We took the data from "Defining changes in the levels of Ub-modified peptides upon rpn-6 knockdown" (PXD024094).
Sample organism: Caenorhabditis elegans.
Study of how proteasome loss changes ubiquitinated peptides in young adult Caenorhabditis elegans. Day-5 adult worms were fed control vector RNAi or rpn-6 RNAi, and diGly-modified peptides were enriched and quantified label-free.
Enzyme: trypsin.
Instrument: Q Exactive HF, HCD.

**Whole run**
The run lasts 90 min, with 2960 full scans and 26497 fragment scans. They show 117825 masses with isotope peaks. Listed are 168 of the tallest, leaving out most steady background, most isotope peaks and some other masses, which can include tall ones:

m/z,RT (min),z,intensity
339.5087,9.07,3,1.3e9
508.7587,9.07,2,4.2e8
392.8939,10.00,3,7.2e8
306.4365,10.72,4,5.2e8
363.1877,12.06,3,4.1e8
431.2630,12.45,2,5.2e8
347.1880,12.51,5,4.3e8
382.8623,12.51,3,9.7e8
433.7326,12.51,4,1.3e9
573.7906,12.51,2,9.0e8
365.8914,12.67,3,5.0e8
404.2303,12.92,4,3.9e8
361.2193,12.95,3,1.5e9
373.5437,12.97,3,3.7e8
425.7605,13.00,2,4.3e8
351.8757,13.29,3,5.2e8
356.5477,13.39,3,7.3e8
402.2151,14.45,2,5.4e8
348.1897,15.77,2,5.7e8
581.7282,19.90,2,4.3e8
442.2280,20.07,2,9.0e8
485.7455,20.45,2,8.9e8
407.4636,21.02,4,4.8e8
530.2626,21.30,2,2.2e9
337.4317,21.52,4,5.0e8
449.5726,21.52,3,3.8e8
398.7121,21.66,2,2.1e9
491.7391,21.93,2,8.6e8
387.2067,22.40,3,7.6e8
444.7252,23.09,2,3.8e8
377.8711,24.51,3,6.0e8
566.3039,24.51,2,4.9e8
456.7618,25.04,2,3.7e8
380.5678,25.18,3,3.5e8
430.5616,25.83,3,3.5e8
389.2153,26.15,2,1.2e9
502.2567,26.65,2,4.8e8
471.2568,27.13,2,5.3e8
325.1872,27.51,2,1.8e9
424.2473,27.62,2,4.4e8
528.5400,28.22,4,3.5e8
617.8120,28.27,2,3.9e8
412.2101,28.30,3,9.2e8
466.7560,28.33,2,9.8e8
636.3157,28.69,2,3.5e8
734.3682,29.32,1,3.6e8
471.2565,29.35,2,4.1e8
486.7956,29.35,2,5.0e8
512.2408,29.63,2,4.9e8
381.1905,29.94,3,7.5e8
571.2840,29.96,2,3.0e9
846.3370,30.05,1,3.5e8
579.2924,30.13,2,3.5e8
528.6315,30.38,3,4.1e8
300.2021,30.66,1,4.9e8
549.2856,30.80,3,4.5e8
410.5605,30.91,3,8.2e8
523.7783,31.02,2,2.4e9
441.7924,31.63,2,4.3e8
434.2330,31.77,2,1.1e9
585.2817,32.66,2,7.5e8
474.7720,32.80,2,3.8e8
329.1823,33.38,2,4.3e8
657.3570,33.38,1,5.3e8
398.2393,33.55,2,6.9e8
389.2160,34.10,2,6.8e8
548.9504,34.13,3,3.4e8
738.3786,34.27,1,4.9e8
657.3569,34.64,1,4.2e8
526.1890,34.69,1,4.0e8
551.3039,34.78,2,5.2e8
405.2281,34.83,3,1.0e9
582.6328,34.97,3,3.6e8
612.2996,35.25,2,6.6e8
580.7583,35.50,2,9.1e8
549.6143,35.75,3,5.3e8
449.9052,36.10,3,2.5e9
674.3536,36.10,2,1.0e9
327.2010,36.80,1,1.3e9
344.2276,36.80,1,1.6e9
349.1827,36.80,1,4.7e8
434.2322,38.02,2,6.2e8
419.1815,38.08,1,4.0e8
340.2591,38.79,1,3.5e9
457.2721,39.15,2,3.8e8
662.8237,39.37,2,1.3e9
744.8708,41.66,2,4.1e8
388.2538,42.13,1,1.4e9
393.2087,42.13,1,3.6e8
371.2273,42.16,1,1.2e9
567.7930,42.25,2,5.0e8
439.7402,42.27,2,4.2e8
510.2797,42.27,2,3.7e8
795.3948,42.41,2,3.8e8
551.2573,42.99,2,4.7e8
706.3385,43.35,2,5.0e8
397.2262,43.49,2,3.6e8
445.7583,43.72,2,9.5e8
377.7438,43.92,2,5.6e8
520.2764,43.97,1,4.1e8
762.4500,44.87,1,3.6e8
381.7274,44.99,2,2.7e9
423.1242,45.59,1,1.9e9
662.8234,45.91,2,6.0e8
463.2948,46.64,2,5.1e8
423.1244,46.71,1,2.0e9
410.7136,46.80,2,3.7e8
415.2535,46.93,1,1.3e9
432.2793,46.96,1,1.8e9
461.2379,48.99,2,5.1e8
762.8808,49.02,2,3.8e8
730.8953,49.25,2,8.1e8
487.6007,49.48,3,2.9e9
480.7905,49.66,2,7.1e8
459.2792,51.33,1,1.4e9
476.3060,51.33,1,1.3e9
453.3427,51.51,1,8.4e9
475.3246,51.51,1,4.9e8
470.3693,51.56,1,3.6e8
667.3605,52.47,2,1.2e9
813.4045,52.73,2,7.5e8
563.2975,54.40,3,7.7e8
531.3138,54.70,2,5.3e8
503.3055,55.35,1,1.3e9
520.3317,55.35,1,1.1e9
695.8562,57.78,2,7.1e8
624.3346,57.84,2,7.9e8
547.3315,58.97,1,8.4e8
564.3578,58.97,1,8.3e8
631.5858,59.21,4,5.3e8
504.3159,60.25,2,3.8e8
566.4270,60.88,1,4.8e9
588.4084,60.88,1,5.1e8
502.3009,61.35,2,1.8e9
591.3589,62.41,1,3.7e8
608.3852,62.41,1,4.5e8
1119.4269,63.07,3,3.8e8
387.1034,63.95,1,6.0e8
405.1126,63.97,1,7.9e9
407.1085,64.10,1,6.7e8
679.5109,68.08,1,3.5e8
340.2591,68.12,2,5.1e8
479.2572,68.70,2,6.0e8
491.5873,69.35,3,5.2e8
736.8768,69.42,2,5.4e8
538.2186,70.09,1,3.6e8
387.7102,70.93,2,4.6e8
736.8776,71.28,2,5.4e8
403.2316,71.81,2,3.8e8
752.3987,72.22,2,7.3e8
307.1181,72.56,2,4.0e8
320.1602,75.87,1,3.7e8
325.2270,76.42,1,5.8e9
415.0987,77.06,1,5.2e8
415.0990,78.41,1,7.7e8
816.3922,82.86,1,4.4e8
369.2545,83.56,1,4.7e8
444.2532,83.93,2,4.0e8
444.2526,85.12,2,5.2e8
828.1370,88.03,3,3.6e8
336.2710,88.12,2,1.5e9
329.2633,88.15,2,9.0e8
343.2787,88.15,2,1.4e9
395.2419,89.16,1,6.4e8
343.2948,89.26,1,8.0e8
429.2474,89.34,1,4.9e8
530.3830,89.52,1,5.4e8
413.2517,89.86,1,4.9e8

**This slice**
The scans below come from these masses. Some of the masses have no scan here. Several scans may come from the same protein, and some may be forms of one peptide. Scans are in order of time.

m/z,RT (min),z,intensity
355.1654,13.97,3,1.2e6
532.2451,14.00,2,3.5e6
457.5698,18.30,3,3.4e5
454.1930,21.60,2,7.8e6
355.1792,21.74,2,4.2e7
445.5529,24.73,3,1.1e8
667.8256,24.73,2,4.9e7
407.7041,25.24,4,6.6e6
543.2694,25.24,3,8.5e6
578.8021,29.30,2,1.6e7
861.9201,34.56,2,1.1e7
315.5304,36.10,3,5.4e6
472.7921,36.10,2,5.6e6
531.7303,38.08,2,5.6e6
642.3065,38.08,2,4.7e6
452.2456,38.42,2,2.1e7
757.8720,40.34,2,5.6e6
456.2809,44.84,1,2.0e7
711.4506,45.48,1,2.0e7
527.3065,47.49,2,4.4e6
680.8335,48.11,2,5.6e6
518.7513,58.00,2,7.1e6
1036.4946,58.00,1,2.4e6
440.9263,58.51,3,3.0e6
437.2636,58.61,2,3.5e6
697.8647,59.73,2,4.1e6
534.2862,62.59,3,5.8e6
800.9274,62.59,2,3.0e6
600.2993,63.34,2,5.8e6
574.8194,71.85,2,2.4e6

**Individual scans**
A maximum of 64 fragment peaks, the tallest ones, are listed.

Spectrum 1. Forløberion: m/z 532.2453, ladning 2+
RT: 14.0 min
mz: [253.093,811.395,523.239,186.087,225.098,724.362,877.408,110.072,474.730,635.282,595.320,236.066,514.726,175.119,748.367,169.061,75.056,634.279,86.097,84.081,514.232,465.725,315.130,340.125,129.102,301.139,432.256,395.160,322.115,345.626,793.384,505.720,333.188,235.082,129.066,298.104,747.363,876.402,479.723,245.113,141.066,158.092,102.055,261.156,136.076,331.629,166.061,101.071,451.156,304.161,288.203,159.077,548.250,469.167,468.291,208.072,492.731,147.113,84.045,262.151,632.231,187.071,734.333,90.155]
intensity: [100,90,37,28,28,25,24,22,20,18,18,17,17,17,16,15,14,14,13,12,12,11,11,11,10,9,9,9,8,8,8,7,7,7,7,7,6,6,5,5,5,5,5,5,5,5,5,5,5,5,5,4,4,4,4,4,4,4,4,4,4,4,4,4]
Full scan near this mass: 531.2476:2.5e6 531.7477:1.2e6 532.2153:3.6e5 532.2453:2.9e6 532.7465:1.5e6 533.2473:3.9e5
Putative peptide: DHSEYVASR, probability 99%
From: ATP synthase-coupling factor 6, mitochondrial (atp-4, O16517)
Annotation: 253.093: b2; 811.395: y7; 523.239: p-H2O++; 225.098: a2; 724.362: y6; 110.072: immonium H; 474.730: y8++; 595.320: y5; 175.119: y1; 465.725: y8-H2O++; 340.125: b3; 432.256: y4; 322.115: b3-H2O; 793.384: y7-H2O; 333.188: y3; 235.082: b2-H2O; 141.066: int(AS-H2O); 158.092: y1-NH3; 102.055: immonium E; 136.076: immonium Y; 451.156: b4-H2O; 159.077: int(AS); 469.167: b4; 84.045: immonium E-H2O; 262.151: y2; 632.231: b5

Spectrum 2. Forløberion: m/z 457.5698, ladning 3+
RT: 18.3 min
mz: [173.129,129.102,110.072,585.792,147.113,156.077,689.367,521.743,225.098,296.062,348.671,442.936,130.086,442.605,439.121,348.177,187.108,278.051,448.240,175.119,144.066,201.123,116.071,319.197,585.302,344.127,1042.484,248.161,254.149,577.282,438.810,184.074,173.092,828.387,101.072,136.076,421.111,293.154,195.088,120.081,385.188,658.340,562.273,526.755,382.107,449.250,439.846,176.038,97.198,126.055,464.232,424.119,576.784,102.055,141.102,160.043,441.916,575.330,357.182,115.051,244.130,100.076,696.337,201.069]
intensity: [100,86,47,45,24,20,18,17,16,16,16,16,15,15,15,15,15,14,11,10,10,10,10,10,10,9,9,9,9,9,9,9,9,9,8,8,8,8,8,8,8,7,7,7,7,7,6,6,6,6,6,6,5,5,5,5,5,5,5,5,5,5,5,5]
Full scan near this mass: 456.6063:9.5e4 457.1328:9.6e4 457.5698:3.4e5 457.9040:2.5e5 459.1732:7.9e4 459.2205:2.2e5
Putative peptide: SIKDVDQHEATK, probability 99%
From: Small ribosomal subunit protein eS19 (rps-19, O18650)
Annotation: 173.129: a2; 129.102: y1-H2O; 110.072: immonium H; 585.792: y10++; 147.113: y1; 521.743: y9++; 348.671: y6-NH3++; 130.086: y1-NH3; 348.177: y6-H2O++; 448.240: y4; 201.123: b2; 116.071: y2-NH3++; 319.197: y3; 585.302: y5; 1042.484: y9; 248.161: y2; 577.282: y10-NH3++; 173.092: int(AT); 828.387: y7; 101.072: immonium Q; 293.154: y5++; 385.188: b7-NH3++; 658.340: b6; 562.273: b10++; 526.755: b9++; 464.232: y8++; 576.784: y10-H2O++; 102.055: immonium E; 357.182: y6++; 244.130: int(KD); 696.337: y6-NH3

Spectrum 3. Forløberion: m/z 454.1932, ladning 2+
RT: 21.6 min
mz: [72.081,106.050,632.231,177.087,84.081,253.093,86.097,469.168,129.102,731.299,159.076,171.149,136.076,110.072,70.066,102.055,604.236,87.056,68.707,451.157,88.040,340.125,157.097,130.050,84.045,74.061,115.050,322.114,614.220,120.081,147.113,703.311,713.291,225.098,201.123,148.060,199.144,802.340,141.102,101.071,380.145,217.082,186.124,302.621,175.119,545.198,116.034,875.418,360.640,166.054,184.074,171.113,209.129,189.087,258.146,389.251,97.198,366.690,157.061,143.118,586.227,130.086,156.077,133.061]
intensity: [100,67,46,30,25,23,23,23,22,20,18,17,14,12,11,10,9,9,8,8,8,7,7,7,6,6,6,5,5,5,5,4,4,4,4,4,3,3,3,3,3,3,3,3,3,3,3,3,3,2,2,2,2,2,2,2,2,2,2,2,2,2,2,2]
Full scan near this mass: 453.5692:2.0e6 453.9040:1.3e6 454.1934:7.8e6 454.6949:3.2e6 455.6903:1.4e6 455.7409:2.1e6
Relative to scan 1, the neutral mass is about 156.10 Da lighter. Shared peaks include scan 1's b2, b3, b4 and b5. Moved by the same mass: scan 1's y2 to 106.050 (y1 here), y3 to 177.087 (y2 here).
Putative peptide: DHSEYVAS, probability 99%
From: ATP synthase-coupling factor 6, mitochondrial (atp-4, O16517)
Annotation: 72.081: immonium V; 106.050: y1; 632.231: b5; 177.087: y2; 253.093: b2; 469.168: b4; 731.299: b6; 159.076: y2-H2O; 136.076: immonium Y; 110.072: immonium H; 102.055: immonium E; 604.236: a5; 451.157: b4-H2O; 88.040: a1; 340.125: b3; 84.045: immonium E-H2O; 322.114: b3-H2O; 614.220: b5-H2O; 713.291: b6-H2O; 225.098: a2; 802.340: b7; 380.145: int(SEY); 217.082: int(SE); 171.113: int(VA); 189.087: int(SE-CO); 258.146: y3-H2O; 143.118: int(VA-CO)

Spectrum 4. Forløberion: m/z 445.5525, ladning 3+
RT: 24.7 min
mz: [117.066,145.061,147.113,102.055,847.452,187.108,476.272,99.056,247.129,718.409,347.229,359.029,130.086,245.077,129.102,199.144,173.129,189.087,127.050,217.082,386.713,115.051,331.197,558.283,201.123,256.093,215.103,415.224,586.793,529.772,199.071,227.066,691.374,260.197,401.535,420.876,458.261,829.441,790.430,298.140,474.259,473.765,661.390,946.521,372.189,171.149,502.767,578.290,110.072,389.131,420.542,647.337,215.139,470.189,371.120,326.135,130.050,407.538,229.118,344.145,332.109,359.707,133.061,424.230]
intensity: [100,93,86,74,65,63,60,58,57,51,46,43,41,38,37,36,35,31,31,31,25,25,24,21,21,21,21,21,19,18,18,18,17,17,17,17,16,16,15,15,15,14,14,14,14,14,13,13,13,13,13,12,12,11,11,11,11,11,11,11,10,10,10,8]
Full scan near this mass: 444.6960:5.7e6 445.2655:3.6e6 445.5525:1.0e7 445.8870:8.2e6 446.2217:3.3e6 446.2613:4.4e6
Putative peptide: GSEDVEK[+114.0429]ESIK, probability 99%
From: Uncharacterized protein C51G7.4 (C51G7.4, Q9N5W1)
Annotation: 117.066: a2; 145.061: b2; 147.113: y1; 102.055: immonium E; 847.452: y6; 187.108: int(DV-CO); 476.272: y4; 718.409: y5; 347.229: y3; 130.086: y1-NH3; 245.077: int(ED); 129.102: y1-H2O; 173.129: int(SI-CO); 189.087: int(SE-CO); 127.050: b2-H2O; 217.082: int(SE); 201.123: int(SI); 256.093: b3-H2O; 215.103: int(DV); 415.224: y6-H2O++; 586.793: y9-H2O++; 199.071: int(SE-H2O); 227.066: int(ED-H2O); 260.197: y2; 458.261: y4-H2O; 829.441: y6-H2O; 473.765: y7++; 946.521: y7; 372.189: int(EK[+114.0429]); 389.131: b4; 470.189: b5-H2O; 371.120: b4-H2O; 326.135: int(EDV-H2O); 229.118: int(VE); 344.145: int(EDV); 332.109: int(SED); 359.707: y5++; 424.230: y6++

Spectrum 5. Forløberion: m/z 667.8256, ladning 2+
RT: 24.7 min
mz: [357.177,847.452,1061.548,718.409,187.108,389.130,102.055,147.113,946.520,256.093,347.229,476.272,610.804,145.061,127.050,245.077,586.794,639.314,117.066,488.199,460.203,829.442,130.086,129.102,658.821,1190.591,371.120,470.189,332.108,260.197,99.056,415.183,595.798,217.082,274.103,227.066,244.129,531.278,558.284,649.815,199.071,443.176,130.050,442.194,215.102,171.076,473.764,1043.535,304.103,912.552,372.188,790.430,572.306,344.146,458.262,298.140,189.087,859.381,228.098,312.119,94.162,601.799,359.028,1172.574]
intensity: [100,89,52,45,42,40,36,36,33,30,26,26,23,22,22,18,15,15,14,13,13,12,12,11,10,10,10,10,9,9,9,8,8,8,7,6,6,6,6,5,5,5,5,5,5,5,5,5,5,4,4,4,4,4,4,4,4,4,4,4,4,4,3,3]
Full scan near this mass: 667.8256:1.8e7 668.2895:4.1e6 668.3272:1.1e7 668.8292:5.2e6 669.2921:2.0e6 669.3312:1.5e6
The same neutral mass as scan 4, in a different charge state and at about the same time. Shared peaks include scan 4's y1, y2, y3, y4, y5, y6, y7 and y7++.
Putative peptide: GSEDVEK[+114.0429]ESIK, probability 99%
From: Uncharacterized protein C51G7.4 (C51G7.4, Q9N5W1)
Annotation: 847.452: y6; 1061.548: y8; 718.409: y5; 187.108: int(DV-CO); 389.130: b4; 102.055: immonium E; 147.113: y1; 946.520: y7; 256.093: b3-H2O; 347.229: y3; 476.272: y4; 145.061: b2; 127.050: b2-H2O; 245.077: int(ED); 586.794: y9-H2O++; 639.314: y10++; 117.066: a2; 488.199: b5; 460.203: a5; 829.442: y6-H2O; 130.086: y1-NH3; 129.102: y1-H2O; 658.821: p-H2O++; 1190.591: y9; 371.120: b4-H2O; 470.189: b5-H2O; 332.108: int(SED); 260.197: y2; 595.798: y9++; 217.082: int(SE); 274.103: b3; 227.066: int(ED-H2O); 531.278: y8++; 199.071: int(SE-H2O); 215.102: int(DV); 473.764: y7++; 1043.535: y8-H2O; 372.188: int(EK[+114.0429]); 572.306: int(K[+114.0429]ESI); 344.146: int(EDV); 458.262: y4-H2O; 189.087: int(SE-CO); 859.381: b7; 1172.574: y9-H2O

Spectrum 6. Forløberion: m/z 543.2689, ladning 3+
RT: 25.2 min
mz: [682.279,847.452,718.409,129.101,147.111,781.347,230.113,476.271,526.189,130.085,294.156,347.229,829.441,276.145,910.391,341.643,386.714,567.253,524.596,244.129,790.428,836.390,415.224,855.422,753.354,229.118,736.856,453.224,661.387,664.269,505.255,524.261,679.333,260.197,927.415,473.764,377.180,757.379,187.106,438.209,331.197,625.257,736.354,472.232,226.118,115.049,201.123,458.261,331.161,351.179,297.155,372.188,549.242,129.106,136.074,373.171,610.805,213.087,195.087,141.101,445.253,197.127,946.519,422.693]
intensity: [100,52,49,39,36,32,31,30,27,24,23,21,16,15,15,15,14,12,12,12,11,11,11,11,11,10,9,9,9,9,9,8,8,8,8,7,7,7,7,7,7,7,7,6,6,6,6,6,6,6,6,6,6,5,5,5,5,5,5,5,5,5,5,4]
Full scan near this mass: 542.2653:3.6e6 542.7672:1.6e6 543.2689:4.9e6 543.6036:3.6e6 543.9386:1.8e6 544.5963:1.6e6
Compared with scan 5, the neutral mass is about 293.15 Da heavier. The peaks in common include that scan's y1, y2, y3, y4, y5, y6, y7 and y7++. Moved by the same mass: that scan's b2 to 438.209 (b5 here), b3 to 567.253 (b6 here), b4 to 682.279 (b7 here), b5 to 781.347 (b8 here).
Putative peptide: GVHGSEDVEK[+114.0429]ESIK, probability 99%
From: Uncharacterized protein C51G7.4 (C51G7.4, Q9N5W1)
Annotation: 682.279: b7; 847.452: y6; 718.409: y5; 129.101: a2; 147.111: y1; 781.347: b8; 476.271: y4; 130.085: y1-NH3; 294.156: b3; 347.229: y3; 829.441: y6-H2O; 276.145: b3-H2O; 910.391: b9; 341.643: b7++; 567.253: b6; 524.596: y13+++ 13C; 415.224: y6-H2O++; 753.354: a8; 229.118: int(VE); 736.856: y12++ 13C; 664.269: b7-H2O; 524.261: y13+++; 260.197: y2; 473.764: y7++; 438.209: b5; 736.354: y12++; 201.123: int(SI); 458.261: y4-H2O; 351.179: b4; 372.188: int(EK[+114.0429]); 549.242: b6-H2O; 195.087: int(HG); 946.519: y7

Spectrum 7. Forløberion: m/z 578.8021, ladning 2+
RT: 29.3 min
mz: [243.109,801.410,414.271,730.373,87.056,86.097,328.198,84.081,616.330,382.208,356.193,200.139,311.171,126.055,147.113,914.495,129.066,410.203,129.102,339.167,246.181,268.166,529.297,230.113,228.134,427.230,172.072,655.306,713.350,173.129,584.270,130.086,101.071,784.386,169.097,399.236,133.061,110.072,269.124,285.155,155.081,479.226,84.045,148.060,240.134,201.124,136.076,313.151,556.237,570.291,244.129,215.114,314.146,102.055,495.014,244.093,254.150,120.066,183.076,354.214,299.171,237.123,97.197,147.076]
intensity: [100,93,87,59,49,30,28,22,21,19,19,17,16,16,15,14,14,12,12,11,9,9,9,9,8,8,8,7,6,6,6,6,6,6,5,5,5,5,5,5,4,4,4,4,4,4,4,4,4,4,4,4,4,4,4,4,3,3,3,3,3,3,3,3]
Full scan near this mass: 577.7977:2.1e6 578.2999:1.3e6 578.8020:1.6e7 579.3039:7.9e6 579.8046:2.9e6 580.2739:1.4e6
Putative peptide: AGNLANSDPAVK, probability 99%
From: ATP synthase-coupling factor 6, mitochondrial (atp-4, O16517)
Annotation: 243.109: b3; 801.410: y8; 414.271: y4; 730.373: y7; 87.056: immonium N; 86.097: immonium L/I; 328.198: a4; 84.081: immonium K-NH3; 616.330: y6; 356.193: b4; 200.139: int(NL-CO); 147.113: y1; 914.495: y9; 129.066: b2; 410.203: b5-NH3; 129.102: y1-H2O; 339.167: b4-NH3; 246.181: y2; 268.166: int(PAV); 529.297: y5; 228.134: int(NL); 427.230: b5; 172.072: int(GN); 713.350: y7-NH3; 130.086: y1-NH3; 101.071: a2; 784.386: y8-NH3; 169.097: int(PA); 399.236: a5; 285.155: int(GNL); 570.291: p-NH3++; 215.114: a3; 299.171: int(NLA)

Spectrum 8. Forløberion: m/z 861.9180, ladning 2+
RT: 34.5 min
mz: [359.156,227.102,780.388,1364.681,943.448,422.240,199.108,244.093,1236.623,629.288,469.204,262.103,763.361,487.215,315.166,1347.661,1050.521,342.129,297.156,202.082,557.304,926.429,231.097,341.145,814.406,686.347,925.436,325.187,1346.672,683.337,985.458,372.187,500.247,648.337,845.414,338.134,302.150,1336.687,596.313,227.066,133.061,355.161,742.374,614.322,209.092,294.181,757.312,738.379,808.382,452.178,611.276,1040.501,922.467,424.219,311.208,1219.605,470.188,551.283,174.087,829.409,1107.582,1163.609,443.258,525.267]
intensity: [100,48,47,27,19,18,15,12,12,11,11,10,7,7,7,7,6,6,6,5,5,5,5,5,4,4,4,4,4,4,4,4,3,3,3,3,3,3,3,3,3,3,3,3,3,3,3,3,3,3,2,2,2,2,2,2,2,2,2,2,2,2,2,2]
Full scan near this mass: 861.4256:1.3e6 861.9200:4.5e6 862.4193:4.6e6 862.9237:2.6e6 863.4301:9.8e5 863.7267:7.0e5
Putative peptide: NSIK[+114.0429]EQEPPVQPEN, probability 99%
From: SNAPIN protein homolog (snpn-1, O44445)
Annotation: 359.156: y3; 227.102: int(EP); 780.388: y7; 1364.681: b11; 943.448: b7; 422.240: int(PPVQ); 199.108: int(EP-CO); 244.093: y2-H2O; 1236.623: b10; 629.288: int(K[+114.0429]EQE); 469.204: y4-H2O; 262.103: y2; 763.361: y7-NH3; 487.215: y4; 315.166: b3; 1347.661: b11-NH3; 342.129: y3-NH3; 297.156: b3-H2O; 202.082: b2; 557.304: b4; 926.429: b7-NH3; 341.145: y3-H2O; 814.406: b6; 686.347: b5; 925.436: b7-H2O; 325.187: int(PVQ); 1346.672: b11-H2O; 683.337: y6; 372.187: int(K[+114.0429]E); 500.247: int(K[+114.0429]EQ); 648.337: int(PPVQPE); 1336.687: a11; 133.061: y1; 355.161: int(QEP); 209.092: int(EP-H2O); 294.181: int(PPV); 1040.501: b8; 1219.605: b10-NH3; 470.188: y4-NH3; 551.283: int(PVQPE); 174.087: a2; 443.258: int(SIK[+114.0429])

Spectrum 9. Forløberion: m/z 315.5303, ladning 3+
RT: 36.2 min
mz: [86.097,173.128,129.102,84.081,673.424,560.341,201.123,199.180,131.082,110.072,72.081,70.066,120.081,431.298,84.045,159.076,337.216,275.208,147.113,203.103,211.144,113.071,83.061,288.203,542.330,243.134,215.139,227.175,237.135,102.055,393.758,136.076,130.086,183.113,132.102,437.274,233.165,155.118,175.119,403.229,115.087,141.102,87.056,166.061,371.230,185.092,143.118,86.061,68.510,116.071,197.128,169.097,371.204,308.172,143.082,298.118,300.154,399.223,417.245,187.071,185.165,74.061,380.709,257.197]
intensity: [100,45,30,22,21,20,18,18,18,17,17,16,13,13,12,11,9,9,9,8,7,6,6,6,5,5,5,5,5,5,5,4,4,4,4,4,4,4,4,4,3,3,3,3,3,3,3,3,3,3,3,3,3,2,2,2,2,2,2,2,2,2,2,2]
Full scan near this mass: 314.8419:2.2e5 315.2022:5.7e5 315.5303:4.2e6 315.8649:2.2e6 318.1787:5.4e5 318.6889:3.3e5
Putative peptide: ASLLEGVKK, probability 99%
From: ATP synthase-coupling factor 6, mitochondrial (atp-4, O16517)
Annotation: 86.097: immonium L/I; 173.128: int(SL-CO); 129.102: y1-H2O; 84.081: immonium K-NH3; 673.424: y6; 560.341: y5; 201.123: int(SL); 199.180: int(LL-CO); 131.082: a2; 72.081: immonium V; 431.298: y4; 84.045: immonium E-H2O; 159.076: b2; 337.216: y6++; 275.208: y2; 147.113: y1; 542.330: y5-H2O; 243.134: int(LE); 215.139: int(LE-CO); 227.175: int(LL); 102.055: immonium E; 393.758: y7++; 130.086: y1-NH3; 183.113: int(SL-H2O); 437.274: y8++; 300.154: int(LEG); 399.223: int(LEGV); 187.071: int(EG); 74.061: y1++; 257.197: y2-H2O

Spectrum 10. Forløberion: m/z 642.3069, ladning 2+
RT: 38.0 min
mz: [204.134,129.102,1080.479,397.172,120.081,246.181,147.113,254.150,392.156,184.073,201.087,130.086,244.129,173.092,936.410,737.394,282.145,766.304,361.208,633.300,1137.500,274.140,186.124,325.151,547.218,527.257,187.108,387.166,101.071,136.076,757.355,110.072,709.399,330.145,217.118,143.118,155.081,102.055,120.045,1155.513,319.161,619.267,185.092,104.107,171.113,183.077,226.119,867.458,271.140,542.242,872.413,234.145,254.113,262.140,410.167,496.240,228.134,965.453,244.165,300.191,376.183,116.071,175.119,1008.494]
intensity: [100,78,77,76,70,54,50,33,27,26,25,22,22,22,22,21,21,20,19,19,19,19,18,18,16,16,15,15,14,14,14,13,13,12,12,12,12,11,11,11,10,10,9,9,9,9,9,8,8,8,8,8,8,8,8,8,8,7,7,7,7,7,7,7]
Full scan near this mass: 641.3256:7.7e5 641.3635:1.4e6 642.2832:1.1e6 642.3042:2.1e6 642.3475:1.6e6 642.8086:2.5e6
Putative peptide: [-17.0265]-QTGTRPIC[+125.0477]DGK, probability 99%
From: Iron-binding zinc finger CDGSH type domain-containing protein (cisd-3.2, Q9BKQ9)
Annotation: 204.134: y2; 129.102: y1-H2O; 1080.479: b9; 147.113: y1; 130.086: y1-NH3; 737.394: b7; 633.300: p-H2O++; 1137.500: b10; 186.124: y2-H2O; 547.218: y4; 527.257: b5; 187.108: y2-NH3; 101.071: immonium Q; 757.355: y6; 709.399: a7; 319.161: y3; 185.092: a2; 965.453: b8

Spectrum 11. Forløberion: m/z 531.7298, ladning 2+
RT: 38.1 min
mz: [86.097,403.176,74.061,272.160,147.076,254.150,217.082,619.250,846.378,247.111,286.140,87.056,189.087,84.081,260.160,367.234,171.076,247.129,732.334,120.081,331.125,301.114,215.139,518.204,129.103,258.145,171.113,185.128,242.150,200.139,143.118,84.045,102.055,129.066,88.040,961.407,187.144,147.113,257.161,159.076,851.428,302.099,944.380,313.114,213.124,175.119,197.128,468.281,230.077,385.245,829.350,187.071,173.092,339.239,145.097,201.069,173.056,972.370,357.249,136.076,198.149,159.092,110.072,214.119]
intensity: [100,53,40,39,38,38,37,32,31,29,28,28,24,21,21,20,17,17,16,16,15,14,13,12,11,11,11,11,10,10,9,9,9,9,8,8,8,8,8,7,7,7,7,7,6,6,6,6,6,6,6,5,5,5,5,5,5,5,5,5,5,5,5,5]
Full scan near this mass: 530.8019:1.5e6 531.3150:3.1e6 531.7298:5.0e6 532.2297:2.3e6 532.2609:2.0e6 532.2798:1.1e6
Putative peptide: TDNLTDC[+125.0477]R, probability 99%
From: Actin-depolymerizing factor 1, isoforms a/b (F53E2.2, Q07750)
Annotation: 86.097: immonium L/I; 403.176: y2; 74.061: a1; 217.082: b2; 619.250: y4; 846.378: y6; 87.056: immonium N; 189.087: a2; 732.334: y5; 331.125: b3; 215.139: int(LT); 518.204: y3; 88.040: immonium D; 961.407: y7; 187.144: int(LT-CO); 944.380: y7-NH3; 313.114: b3-H2O; 175.119: y1; 197.128: int(LT-H2O); 230.077: int(DN); 829.350: y6-NH3

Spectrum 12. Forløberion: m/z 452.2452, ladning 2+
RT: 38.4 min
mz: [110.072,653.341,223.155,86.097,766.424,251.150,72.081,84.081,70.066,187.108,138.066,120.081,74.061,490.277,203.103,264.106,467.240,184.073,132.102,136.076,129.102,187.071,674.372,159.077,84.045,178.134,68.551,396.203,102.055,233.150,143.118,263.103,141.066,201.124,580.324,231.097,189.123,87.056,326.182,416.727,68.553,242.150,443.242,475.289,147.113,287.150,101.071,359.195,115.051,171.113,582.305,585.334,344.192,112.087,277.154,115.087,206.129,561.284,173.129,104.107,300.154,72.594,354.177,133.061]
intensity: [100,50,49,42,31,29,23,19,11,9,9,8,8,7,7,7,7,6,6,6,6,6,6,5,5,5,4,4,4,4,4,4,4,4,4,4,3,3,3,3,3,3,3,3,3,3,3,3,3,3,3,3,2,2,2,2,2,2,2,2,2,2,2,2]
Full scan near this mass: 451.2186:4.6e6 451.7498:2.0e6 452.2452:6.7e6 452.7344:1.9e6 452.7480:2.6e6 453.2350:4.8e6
Putative peptide: HLYFRPA, probability 98%
From: Small ribosomal subunit protein eS19 (rps-19, O18650)
Annotation: 110.072: immonium H; 653.341: y5; 223.155: a2; 86.097: immonium L/I; 766.424: y6; 251.150: b2; 70.066: immonium P; 187.108: y2; 120.081: immonium F; 490.277: y4; 467.240: int(YFR); 136.076: immonium Y; 396.203: b3-H2O; 580.324: int(LYFR); 326.182: y3-NH3; 443.242: p-H2O++; 359.195: b5++; 112.087: immonium R-NH3; 277.154: int(LY); 561.284: b4

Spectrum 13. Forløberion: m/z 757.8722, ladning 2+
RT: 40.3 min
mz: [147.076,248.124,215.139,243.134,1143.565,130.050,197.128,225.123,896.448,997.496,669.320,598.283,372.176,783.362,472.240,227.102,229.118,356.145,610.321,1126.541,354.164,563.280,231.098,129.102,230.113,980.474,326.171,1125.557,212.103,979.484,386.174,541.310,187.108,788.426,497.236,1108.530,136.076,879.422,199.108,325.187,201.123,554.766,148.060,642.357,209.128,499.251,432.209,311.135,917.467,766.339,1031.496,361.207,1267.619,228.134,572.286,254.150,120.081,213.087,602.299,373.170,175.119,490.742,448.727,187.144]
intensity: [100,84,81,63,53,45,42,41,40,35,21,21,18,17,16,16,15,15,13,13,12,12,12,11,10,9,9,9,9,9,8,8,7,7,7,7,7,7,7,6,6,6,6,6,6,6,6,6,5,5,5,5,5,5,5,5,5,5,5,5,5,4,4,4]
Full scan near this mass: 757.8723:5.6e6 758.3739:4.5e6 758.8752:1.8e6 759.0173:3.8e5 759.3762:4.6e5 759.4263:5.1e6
Putative peptide: ELEPEEK[+114.0429]ANLTQ, probability 90%
From: Solute carrier organic anion transporter family member (CELE_F53B1.8, X5LPS1)
Annotation: 147.076: y1; 248.124: y2; 215.139: a2; 243.134: b2; 1143.565: y9; 130.050: y1-NH3; 225.123: b2-H2O; 669.320: int(PEEK[+114.0429]A); 598.283: int(PEEK[+114.0429]); 372.176: b3; 783.362: int(PEEK[+114.0429]AN); 227.102: int(EP); 356.145: int(EPE); 1126.541: y9-NH3; 354.164: b3-H2O; 563.280: y9-H2O++; 231.098: y2-NH3; 230.113: y2-H2O; 1125.557: y9-H2O; 541.310: int(K[+114.0429]ANL); 788.426: y6; 199.108: int(EP-CO); 917.467: y7; 361.207: y3; 1267.619: b10; 228.134: int(NL); 572.286: y9++

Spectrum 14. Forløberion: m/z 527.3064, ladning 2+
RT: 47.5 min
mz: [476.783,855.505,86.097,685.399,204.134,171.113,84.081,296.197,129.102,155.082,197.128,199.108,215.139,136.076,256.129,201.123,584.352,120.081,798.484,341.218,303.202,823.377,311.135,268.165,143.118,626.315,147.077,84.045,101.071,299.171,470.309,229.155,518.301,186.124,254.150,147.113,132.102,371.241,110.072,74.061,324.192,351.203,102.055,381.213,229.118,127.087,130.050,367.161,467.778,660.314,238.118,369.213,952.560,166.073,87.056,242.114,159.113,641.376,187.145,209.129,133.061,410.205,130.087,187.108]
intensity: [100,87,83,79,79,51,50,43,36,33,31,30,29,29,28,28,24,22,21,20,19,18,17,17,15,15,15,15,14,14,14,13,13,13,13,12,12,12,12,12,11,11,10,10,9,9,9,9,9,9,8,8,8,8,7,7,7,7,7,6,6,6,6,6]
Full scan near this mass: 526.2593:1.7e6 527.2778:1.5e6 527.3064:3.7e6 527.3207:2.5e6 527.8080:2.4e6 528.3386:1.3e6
Putative peptide: TPGLTNVRPV, probability 99%
From: Iron-binding zinc finger CDGSH type domain-containing protein (cisd-3.2, Q9BKQ9)
Annotation: 476.783: y9++; 855.505: y8; 86.097: immonium L/I; 685.399: y6; 171.113: a2; 155.082: int(PG); 197.128: y2-H2O; 199.108: b2; 215.139: y2; 256.129: b3; 584.352: y5; 798.484: y7; 341.218: a4; 268.165: int(PGL); 470.309: y4; 518.301: p-H2O++; 371.241: y3; 74.061: a1; 351.203: b4-H2O; 127.087: int(PG-CO); 467.778: y9-H2O++; 238.118: b3-H2O; 369.213: b4; 952.560: y9; 87.056: immonium N

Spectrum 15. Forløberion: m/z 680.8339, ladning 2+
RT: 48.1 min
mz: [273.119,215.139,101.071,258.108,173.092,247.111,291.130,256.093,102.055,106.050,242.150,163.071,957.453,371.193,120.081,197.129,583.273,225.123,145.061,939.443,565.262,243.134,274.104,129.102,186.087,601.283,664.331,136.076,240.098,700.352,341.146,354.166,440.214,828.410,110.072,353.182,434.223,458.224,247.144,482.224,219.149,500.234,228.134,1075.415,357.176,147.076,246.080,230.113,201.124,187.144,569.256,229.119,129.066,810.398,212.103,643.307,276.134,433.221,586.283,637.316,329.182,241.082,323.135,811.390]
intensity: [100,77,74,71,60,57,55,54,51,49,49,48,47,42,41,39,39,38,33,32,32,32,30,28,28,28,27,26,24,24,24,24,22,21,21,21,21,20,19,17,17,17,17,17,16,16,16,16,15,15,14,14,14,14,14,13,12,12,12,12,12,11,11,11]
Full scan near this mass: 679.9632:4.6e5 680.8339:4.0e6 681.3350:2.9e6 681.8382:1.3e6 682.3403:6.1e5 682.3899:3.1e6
Putative peptide: EIEQTVQEIQGS, probability 95%
From: Tropomyosin isoforms c/e (lev-11, Q27249)
Annotation: 273.119: y3-H2O; 215.139: a2; 101.071: immonium Q; 258.108: int(EQ); 291.130: y3; 102.055: a1; 106.050: y1; 242.150: int(IQ); 163.071: y2; 957.453: b8; 371.193: int(IEQ); 583.273: b5-H2O; 225.123: b2-H2O; 145.061: y2-H2O; 939.443: b8-H2O; 243.134: b2; 274.104: y3-NH3; 186.087: int(QG); 601.283: b5; 240.098: int(EQ-H2O); 700.352: b6; 354.166: b3-H2O; 828.410: b7; 353.182: int(IEQ-H2O); 458.224: int(EQTV); 482.224: b4-H2O; 500.234: b4; 228.134: int(VQ); 357.176: int(VQE); 230.113: int(QT); 201.124: int(TV); 810.398: b7-H2O; 212.103: int(QT-H2O); 643.307: y6-H2O; 329.182: int(QTV); 811.390: b7-NH3

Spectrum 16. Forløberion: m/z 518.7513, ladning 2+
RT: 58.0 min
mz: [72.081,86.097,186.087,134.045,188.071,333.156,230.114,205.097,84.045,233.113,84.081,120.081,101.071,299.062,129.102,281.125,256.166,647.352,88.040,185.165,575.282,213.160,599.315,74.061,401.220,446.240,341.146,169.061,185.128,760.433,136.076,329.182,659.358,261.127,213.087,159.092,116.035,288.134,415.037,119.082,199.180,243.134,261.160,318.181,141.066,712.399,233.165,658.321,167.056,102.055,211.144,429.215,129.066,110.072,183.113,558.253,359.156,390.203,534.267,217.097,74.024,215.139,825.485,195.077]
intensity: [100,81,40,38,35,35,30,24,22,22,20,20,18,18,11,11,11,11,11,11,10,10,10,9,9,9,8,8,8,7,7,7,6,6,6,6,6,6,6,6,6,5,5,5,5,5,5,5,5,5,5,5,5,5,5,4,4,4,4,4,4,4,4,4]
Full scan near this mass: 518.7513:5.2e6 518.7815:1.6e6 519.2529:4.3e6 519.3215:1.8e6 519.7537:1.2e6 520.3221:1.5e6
Putative peptide: ANFLETQVD, probability 99%
From: Tropomyosin isoforms c/e (lev-11, Q27249)
Annotation: 72.081: immonium V; 86.097: immonium L/I; 186.087: b2; 134.045: y1; 333.156: b3; 230.114: int(TQ); 84.045: immonium E-H2O; 233.113: y2; 120.081: immonium F; 101.071: immonium Q; 88.040: immonium D; 575.282: b5; 74.061: immonium T; 446.240: b4; 341.146: int(ETQ-H2O); 169.061: b2-NH3; 329.182: int(TQV); 116.035: y1-H2O; 243.134: int(LE); 261.160: int(FL); 233.165: int(FL-CO); 658.321: b6-H2O; 102.055: immonium E; 429.215: b4-NH3; 558.253: b5-NH3; 359.156: int(ETQ); 390.203: int(FLE); 215.139: int(LE-CO)

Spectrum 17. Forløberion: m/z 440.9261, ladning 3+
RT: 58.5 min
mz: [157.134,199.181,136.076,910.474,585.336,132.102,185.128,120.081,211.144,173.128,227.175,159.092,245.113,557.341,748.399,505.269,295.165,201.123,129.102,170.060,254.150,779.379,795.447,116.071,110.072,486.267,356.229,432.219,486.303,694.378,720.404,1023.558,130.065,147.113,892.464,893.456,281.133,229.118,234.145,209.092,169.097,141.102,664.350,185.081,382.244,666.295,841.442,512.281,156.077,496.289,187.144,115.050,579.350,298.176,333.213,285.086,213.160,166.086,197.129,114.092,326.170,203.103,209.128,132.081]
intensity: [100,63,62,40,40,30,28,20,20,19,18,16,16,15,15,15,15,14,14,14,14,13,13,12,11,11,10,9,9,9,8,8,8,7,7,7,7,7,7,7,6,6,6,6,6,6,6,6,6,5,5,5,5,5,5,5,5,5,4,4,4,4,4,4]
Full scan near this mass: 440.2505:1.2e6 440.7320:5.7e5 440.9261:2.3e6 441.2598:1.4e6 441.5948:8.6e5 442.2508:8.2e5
Putative peptide: AIIIDGK[+114.0429]NHLL, probability 99%
From: Large ribosomal subunit protein uL13 (rpl-13A, Q27389)
Annotation: 157.134: a2; 910.474: y7; 132.102: y1; 185.128: b2; 227.175: y2-H2O; 795.447: y6; 110.072: immonium H; 1023.558: y8; 892.464: y7-H2O; 893.456: y7-NH3; 382.244: y3; 512.281: y8++; 496.289: y4; 114.092: y1-H2O

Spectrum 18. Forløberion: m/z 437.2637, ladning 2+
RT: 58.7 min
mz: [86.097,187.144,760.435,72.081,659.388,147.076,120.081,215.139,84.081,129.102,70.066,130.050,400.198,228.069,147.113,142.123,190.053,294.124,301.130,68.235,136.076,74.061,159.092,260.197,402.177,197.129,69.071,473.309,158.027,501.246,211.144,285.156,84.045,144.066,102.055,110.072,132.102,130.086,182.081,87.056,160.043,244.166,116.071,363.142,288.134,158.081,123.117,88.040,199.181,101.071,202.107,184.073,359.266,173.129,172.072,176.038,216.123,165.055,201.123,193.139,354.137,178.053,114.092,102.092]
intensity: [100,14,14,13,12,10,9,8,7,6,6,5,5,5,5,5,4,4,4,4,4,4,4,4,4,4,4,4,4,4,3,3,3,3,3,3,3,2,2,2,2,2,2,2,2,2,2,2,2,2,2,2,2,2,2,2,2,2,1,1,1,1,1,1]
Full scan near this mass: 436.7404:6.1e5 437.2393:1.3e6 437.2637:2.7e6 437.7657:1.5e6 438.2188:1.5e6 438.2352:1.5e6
Putative peptide: ITWNVIK, probability 95%
From: V-type proton ATPase catalytic subunit A (vha-13, Q9XW92)
Annotation: 86.097: immonium L/I; 187.144: a2; 760.435: y6; 72.081: immonium V; 659.388: y5; 215.139: b2; 84.081: immonium K-NH3; 129.102: y1-H2O; 400.198: int(WNV); 147.113: y1; 301.130: int(WN); 74.061: immonium T; 159.092: immonium W; 260.197: y2; 402.177: int(TWN); 197.129: b2-H2O; 473.309: y4; 501.246: int(TWNV); 130.086: y1-NH3; 87.056: immonium N; 288.134: int(TW); 359.266: y3

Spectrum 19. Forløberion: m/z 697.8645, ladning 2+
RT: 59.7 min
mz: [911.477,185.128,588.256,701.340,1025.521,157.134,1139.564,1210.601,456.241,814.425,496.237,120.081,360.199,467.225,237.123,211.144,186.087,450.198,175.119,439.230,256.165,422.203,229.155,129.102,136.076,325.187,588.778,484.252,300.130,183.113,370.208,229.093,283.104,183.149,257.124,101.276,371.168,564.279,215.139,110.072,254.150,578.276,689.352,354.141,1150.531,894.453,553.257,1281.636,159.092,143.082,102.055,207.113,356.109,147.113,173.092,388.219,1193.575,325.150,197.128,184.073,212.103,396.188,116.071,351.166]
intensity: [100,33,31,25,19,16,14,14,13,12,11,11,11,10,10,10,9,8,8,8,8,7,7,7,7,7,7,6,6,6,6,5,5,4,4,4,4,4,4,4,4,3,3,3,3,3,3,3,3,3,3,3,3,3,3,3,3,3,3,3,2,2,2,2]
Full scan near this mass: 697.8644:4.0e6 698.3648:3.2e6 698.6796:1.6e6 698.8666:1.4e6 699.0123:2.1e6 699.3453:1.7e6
Putative peptide: LAANNPLLC[+125.0477]GQR, probability 99%
From: V-type proton ATPase catalytic subunit A (vha-13, Q9XW92)
Annotation: 911.477: y7; 185.128: b2; 588.256: y4; 701.340: y5; 1025.521: y8; 157.134: a2; 1139.564: y9; 1210.601: y10; 456.241: y7++; 814.425: y6; 360.199: y3; 467.225: b5-NH3; 211.144: int(PL); 186.087: int(AN); 175.119: y1; 439.230: int(NNPL); 256.165: b3; 325.187: int(NPL); 484.252: b5; 300.130: int(ANN); 370.208: b4; 229.093: int(NN); 183.149: int(PL-CO); 257.124: int(AAN); 371.168: int(AANN); 564.279: b6-NH3; 689.352: p-NH3++; 894.453: y7-NH3; 1281.636: y11; 143.082: int(AA); 1193.575: y10-NH3; 212.103: int(NP)

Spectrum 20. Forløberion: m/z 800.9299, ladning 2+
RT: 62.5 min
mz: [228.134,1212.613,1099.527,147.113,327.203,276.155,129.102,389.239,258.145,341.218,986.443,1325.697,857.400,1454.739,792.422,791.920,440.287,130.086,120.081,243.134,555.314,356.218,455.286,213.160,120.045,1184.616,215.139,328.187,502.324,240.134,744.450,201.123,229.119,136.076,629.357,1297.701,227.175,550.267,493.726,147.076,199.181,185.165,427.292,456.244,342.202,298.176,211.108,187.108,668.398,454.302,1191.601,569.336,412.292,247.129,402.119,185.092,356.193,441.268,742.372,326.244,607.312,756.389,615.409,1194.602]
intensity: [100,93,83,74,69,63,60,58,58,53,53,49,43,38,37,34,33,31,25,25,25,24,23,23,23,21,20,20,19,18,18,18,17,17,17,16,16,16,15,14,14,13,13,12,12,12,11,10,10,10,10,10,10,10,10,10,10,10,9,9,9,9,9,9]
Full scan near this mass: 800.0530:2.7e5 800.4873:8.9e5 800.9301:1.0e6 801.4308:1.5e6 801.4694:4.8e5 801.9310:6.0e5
Putative peptide: EVDRLEDELLLEK, probability 99%
From: Tropomyosin isoforms c/e (lev-11, Q27249)
Annotation: 1212.613: b10; 1099.527: b9; 147.113: y1; 276.155: y2; 129.102: y1-H2O; 389.239: y3; 258.145: y2-H2O; 986.443: b8; 1325.697: b11; 857.400: b7; 1454.739: b12; 792.422: p-H2O++ 13C; 791.920: p-H2O++; 130.086: y1-NH3; 243.134: int(LE); 356.218: int(ELL); 1184.616: a10; 215.139: int(LE-CO); 502.324: y4; 744.450: y6; 201.123: a2; 229.119: b2; 629.357: y10++; 1297.701: a11; 227.175: int(LL); 550.267: b9++; 493.726: b8++; 199.181: int(LL-CO); 211.108: b2-H2O; 742.372: b6; 615.409: y5; 1194.602: b10-H2O

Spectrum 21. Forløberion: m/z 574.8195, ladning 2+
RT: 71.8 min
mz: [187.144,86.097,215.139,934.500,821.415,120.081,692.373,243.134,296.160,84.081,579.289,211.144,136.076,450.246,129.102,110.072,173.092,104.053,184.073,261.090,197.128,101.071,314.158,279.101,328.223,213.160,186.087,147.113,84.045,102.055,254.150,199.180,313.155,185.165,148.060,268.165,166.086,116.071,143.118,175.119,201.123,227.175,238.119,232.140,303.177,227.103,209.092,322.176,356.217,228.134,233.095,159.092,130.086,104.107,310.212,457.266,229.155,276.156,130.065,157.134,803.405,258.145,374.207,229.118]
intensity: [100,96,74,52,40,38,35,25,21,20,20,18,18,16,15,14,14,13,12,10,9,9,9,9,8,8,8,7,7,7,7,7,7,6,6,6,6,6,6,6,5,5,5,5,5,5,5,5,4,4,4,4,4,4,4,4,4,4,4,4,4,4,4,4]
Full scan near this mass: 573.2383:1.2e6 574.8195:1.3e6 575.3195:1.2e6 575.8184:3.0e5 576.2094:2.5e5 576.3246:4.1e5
Putative peptide: TLLELEFAGR, probability 99%
From: V-type proton ATPase catalytic subunit A (vha-13, Q9XW92)
Annotation: 187.144: a2; 86.097: immonium L/I; 215.139: b2; 934.500: y8; 821.415: y7; 120.081: immonium F; 692.373: y6; 243.134: int(LE); 579.289: y5; 450.246: y4; 197.128: b2-H2O; 328.223: b3; 84.045: immonium E-H2O; 102.055: immonium E; 199.180: int(LL-CO); 175.119: y1; 227.175: int(LL); 232.140: y2; 303.177: y3; 356.217: int(LLE); 310.212: b3-H2O; 457.266: b4; 803.405: y7-H2O

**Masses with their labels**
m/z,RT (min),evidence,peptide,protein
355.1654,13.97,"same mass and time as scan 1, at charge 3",DHSEYVASR,atp-4
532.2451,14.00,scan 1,DHSEYVASR,atp-4
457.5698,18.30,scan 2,SIKDVDQHEATK,rps-19
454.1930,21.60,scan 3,DHSEYVAS,atp-4
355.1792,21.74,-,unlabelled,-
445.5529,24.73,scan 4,GSEDVEK[+114.0429]ESIK,C51G7.4
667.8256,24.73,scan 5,GSEDVEK[+114.0429]ESIK,C51G7.4
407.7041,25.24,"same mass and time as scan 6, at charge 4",GVHGSEDVEK[+114.0429]ESIK,C51G7.4
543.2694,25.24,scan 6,GVHGSEDVEK[+114.0429]ESIK,C51G7.4
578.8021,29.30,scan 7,AGNLANSDPAVK,atp-4
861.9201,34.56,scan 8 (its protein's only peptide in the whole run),NSIK[+114.0429]EQEPPVQPEN,snpn-1 (rests on one peptide)
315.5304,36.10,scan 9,ASLLEGVKK,atp-4
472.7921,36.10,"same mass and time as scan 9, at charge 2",ASLLEGVKK,atp-4
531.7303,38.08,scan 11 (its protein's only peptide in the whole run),TDNLTDC[+125.0477]R,F53E2.2 (rests on one peptide)
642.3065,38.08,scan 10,[-17.0265]-QTGTRPIC[+125.0477]DGK,cisd-3.2
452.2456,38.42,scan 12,HLYFRPA,rps-19
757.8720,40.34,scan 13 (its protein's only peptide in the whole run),ELEPEEK[+114.0429]ANLTQ,Solute carrier organic anion transporter family member (X5LPS1) (rests on one peptide)
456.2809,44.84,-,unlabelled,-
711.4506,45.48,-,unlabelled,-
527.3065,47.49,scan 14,TPGLTNVRPV,cisd-3.2
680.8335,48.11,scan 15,EIEQTVQEIQGS,lev-11
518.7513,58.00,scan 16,ANFLETQVD,lev-11
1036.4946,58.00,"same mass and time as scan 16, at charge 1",ANFLETQVD,lev-11
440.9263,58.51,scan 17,AIIIDGK[+114.0429]NHLL,rpl-13A
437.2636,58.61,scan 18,ITWNVIK,vha-13
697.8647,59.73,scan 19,LAANNPLLC[+125.0477]GQR,vha-13
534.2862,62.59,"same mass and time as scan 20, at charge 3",EVDRLEDELLLEK,lev-11
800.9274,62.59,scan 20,EVDRLEDELLLEK,lev-11
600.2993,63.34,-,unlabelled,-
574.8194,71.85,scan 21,TLLELEFAGR,vha-13

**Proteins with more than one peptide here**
- Scans 1, 3, 7 and 9: 4 peptides of ATP synthase-coupling factor 6, mitochondrial (atp-4, O16517). These scans cover residues 37-48 and 96-113 of its 129 residues.
- Scans 2 and 12: 2 peptides of Small ribosomal subunit protein eS19 (rps-19, O18650). These scans cover residues 6-17 and 64-70 of its 146 residues.
- Scans 4, 5 and 6: 2 peptides of Uncharacterized protein C51G7.4 (C51G7.4, Q9N5W1). These scans cover residues 36-49 of its 579 residues.
- Scans 10 and 14: 2 peptides of Iron-binding zinc finger CDGSH type domain-containing protein (cisd-3.2, Q9BKQ9). These scans cover residues 78-87 and 104-114 of its 156 residues.
- Scans 15, 16 and 20: 3 peptides of Tropomyosin isoforms c/e (lev-11, Q27249). These scans cover residues 113-121, 224-236 and 245-256 of its 256 residues.
- Scans 18, 19 and 21: 3 peptides of V-type proton ATPase catalytic subunit A (vha-13, Q9XW92). These scans cover residues 179-188, 210-221 and 554-560 of its 606 residues.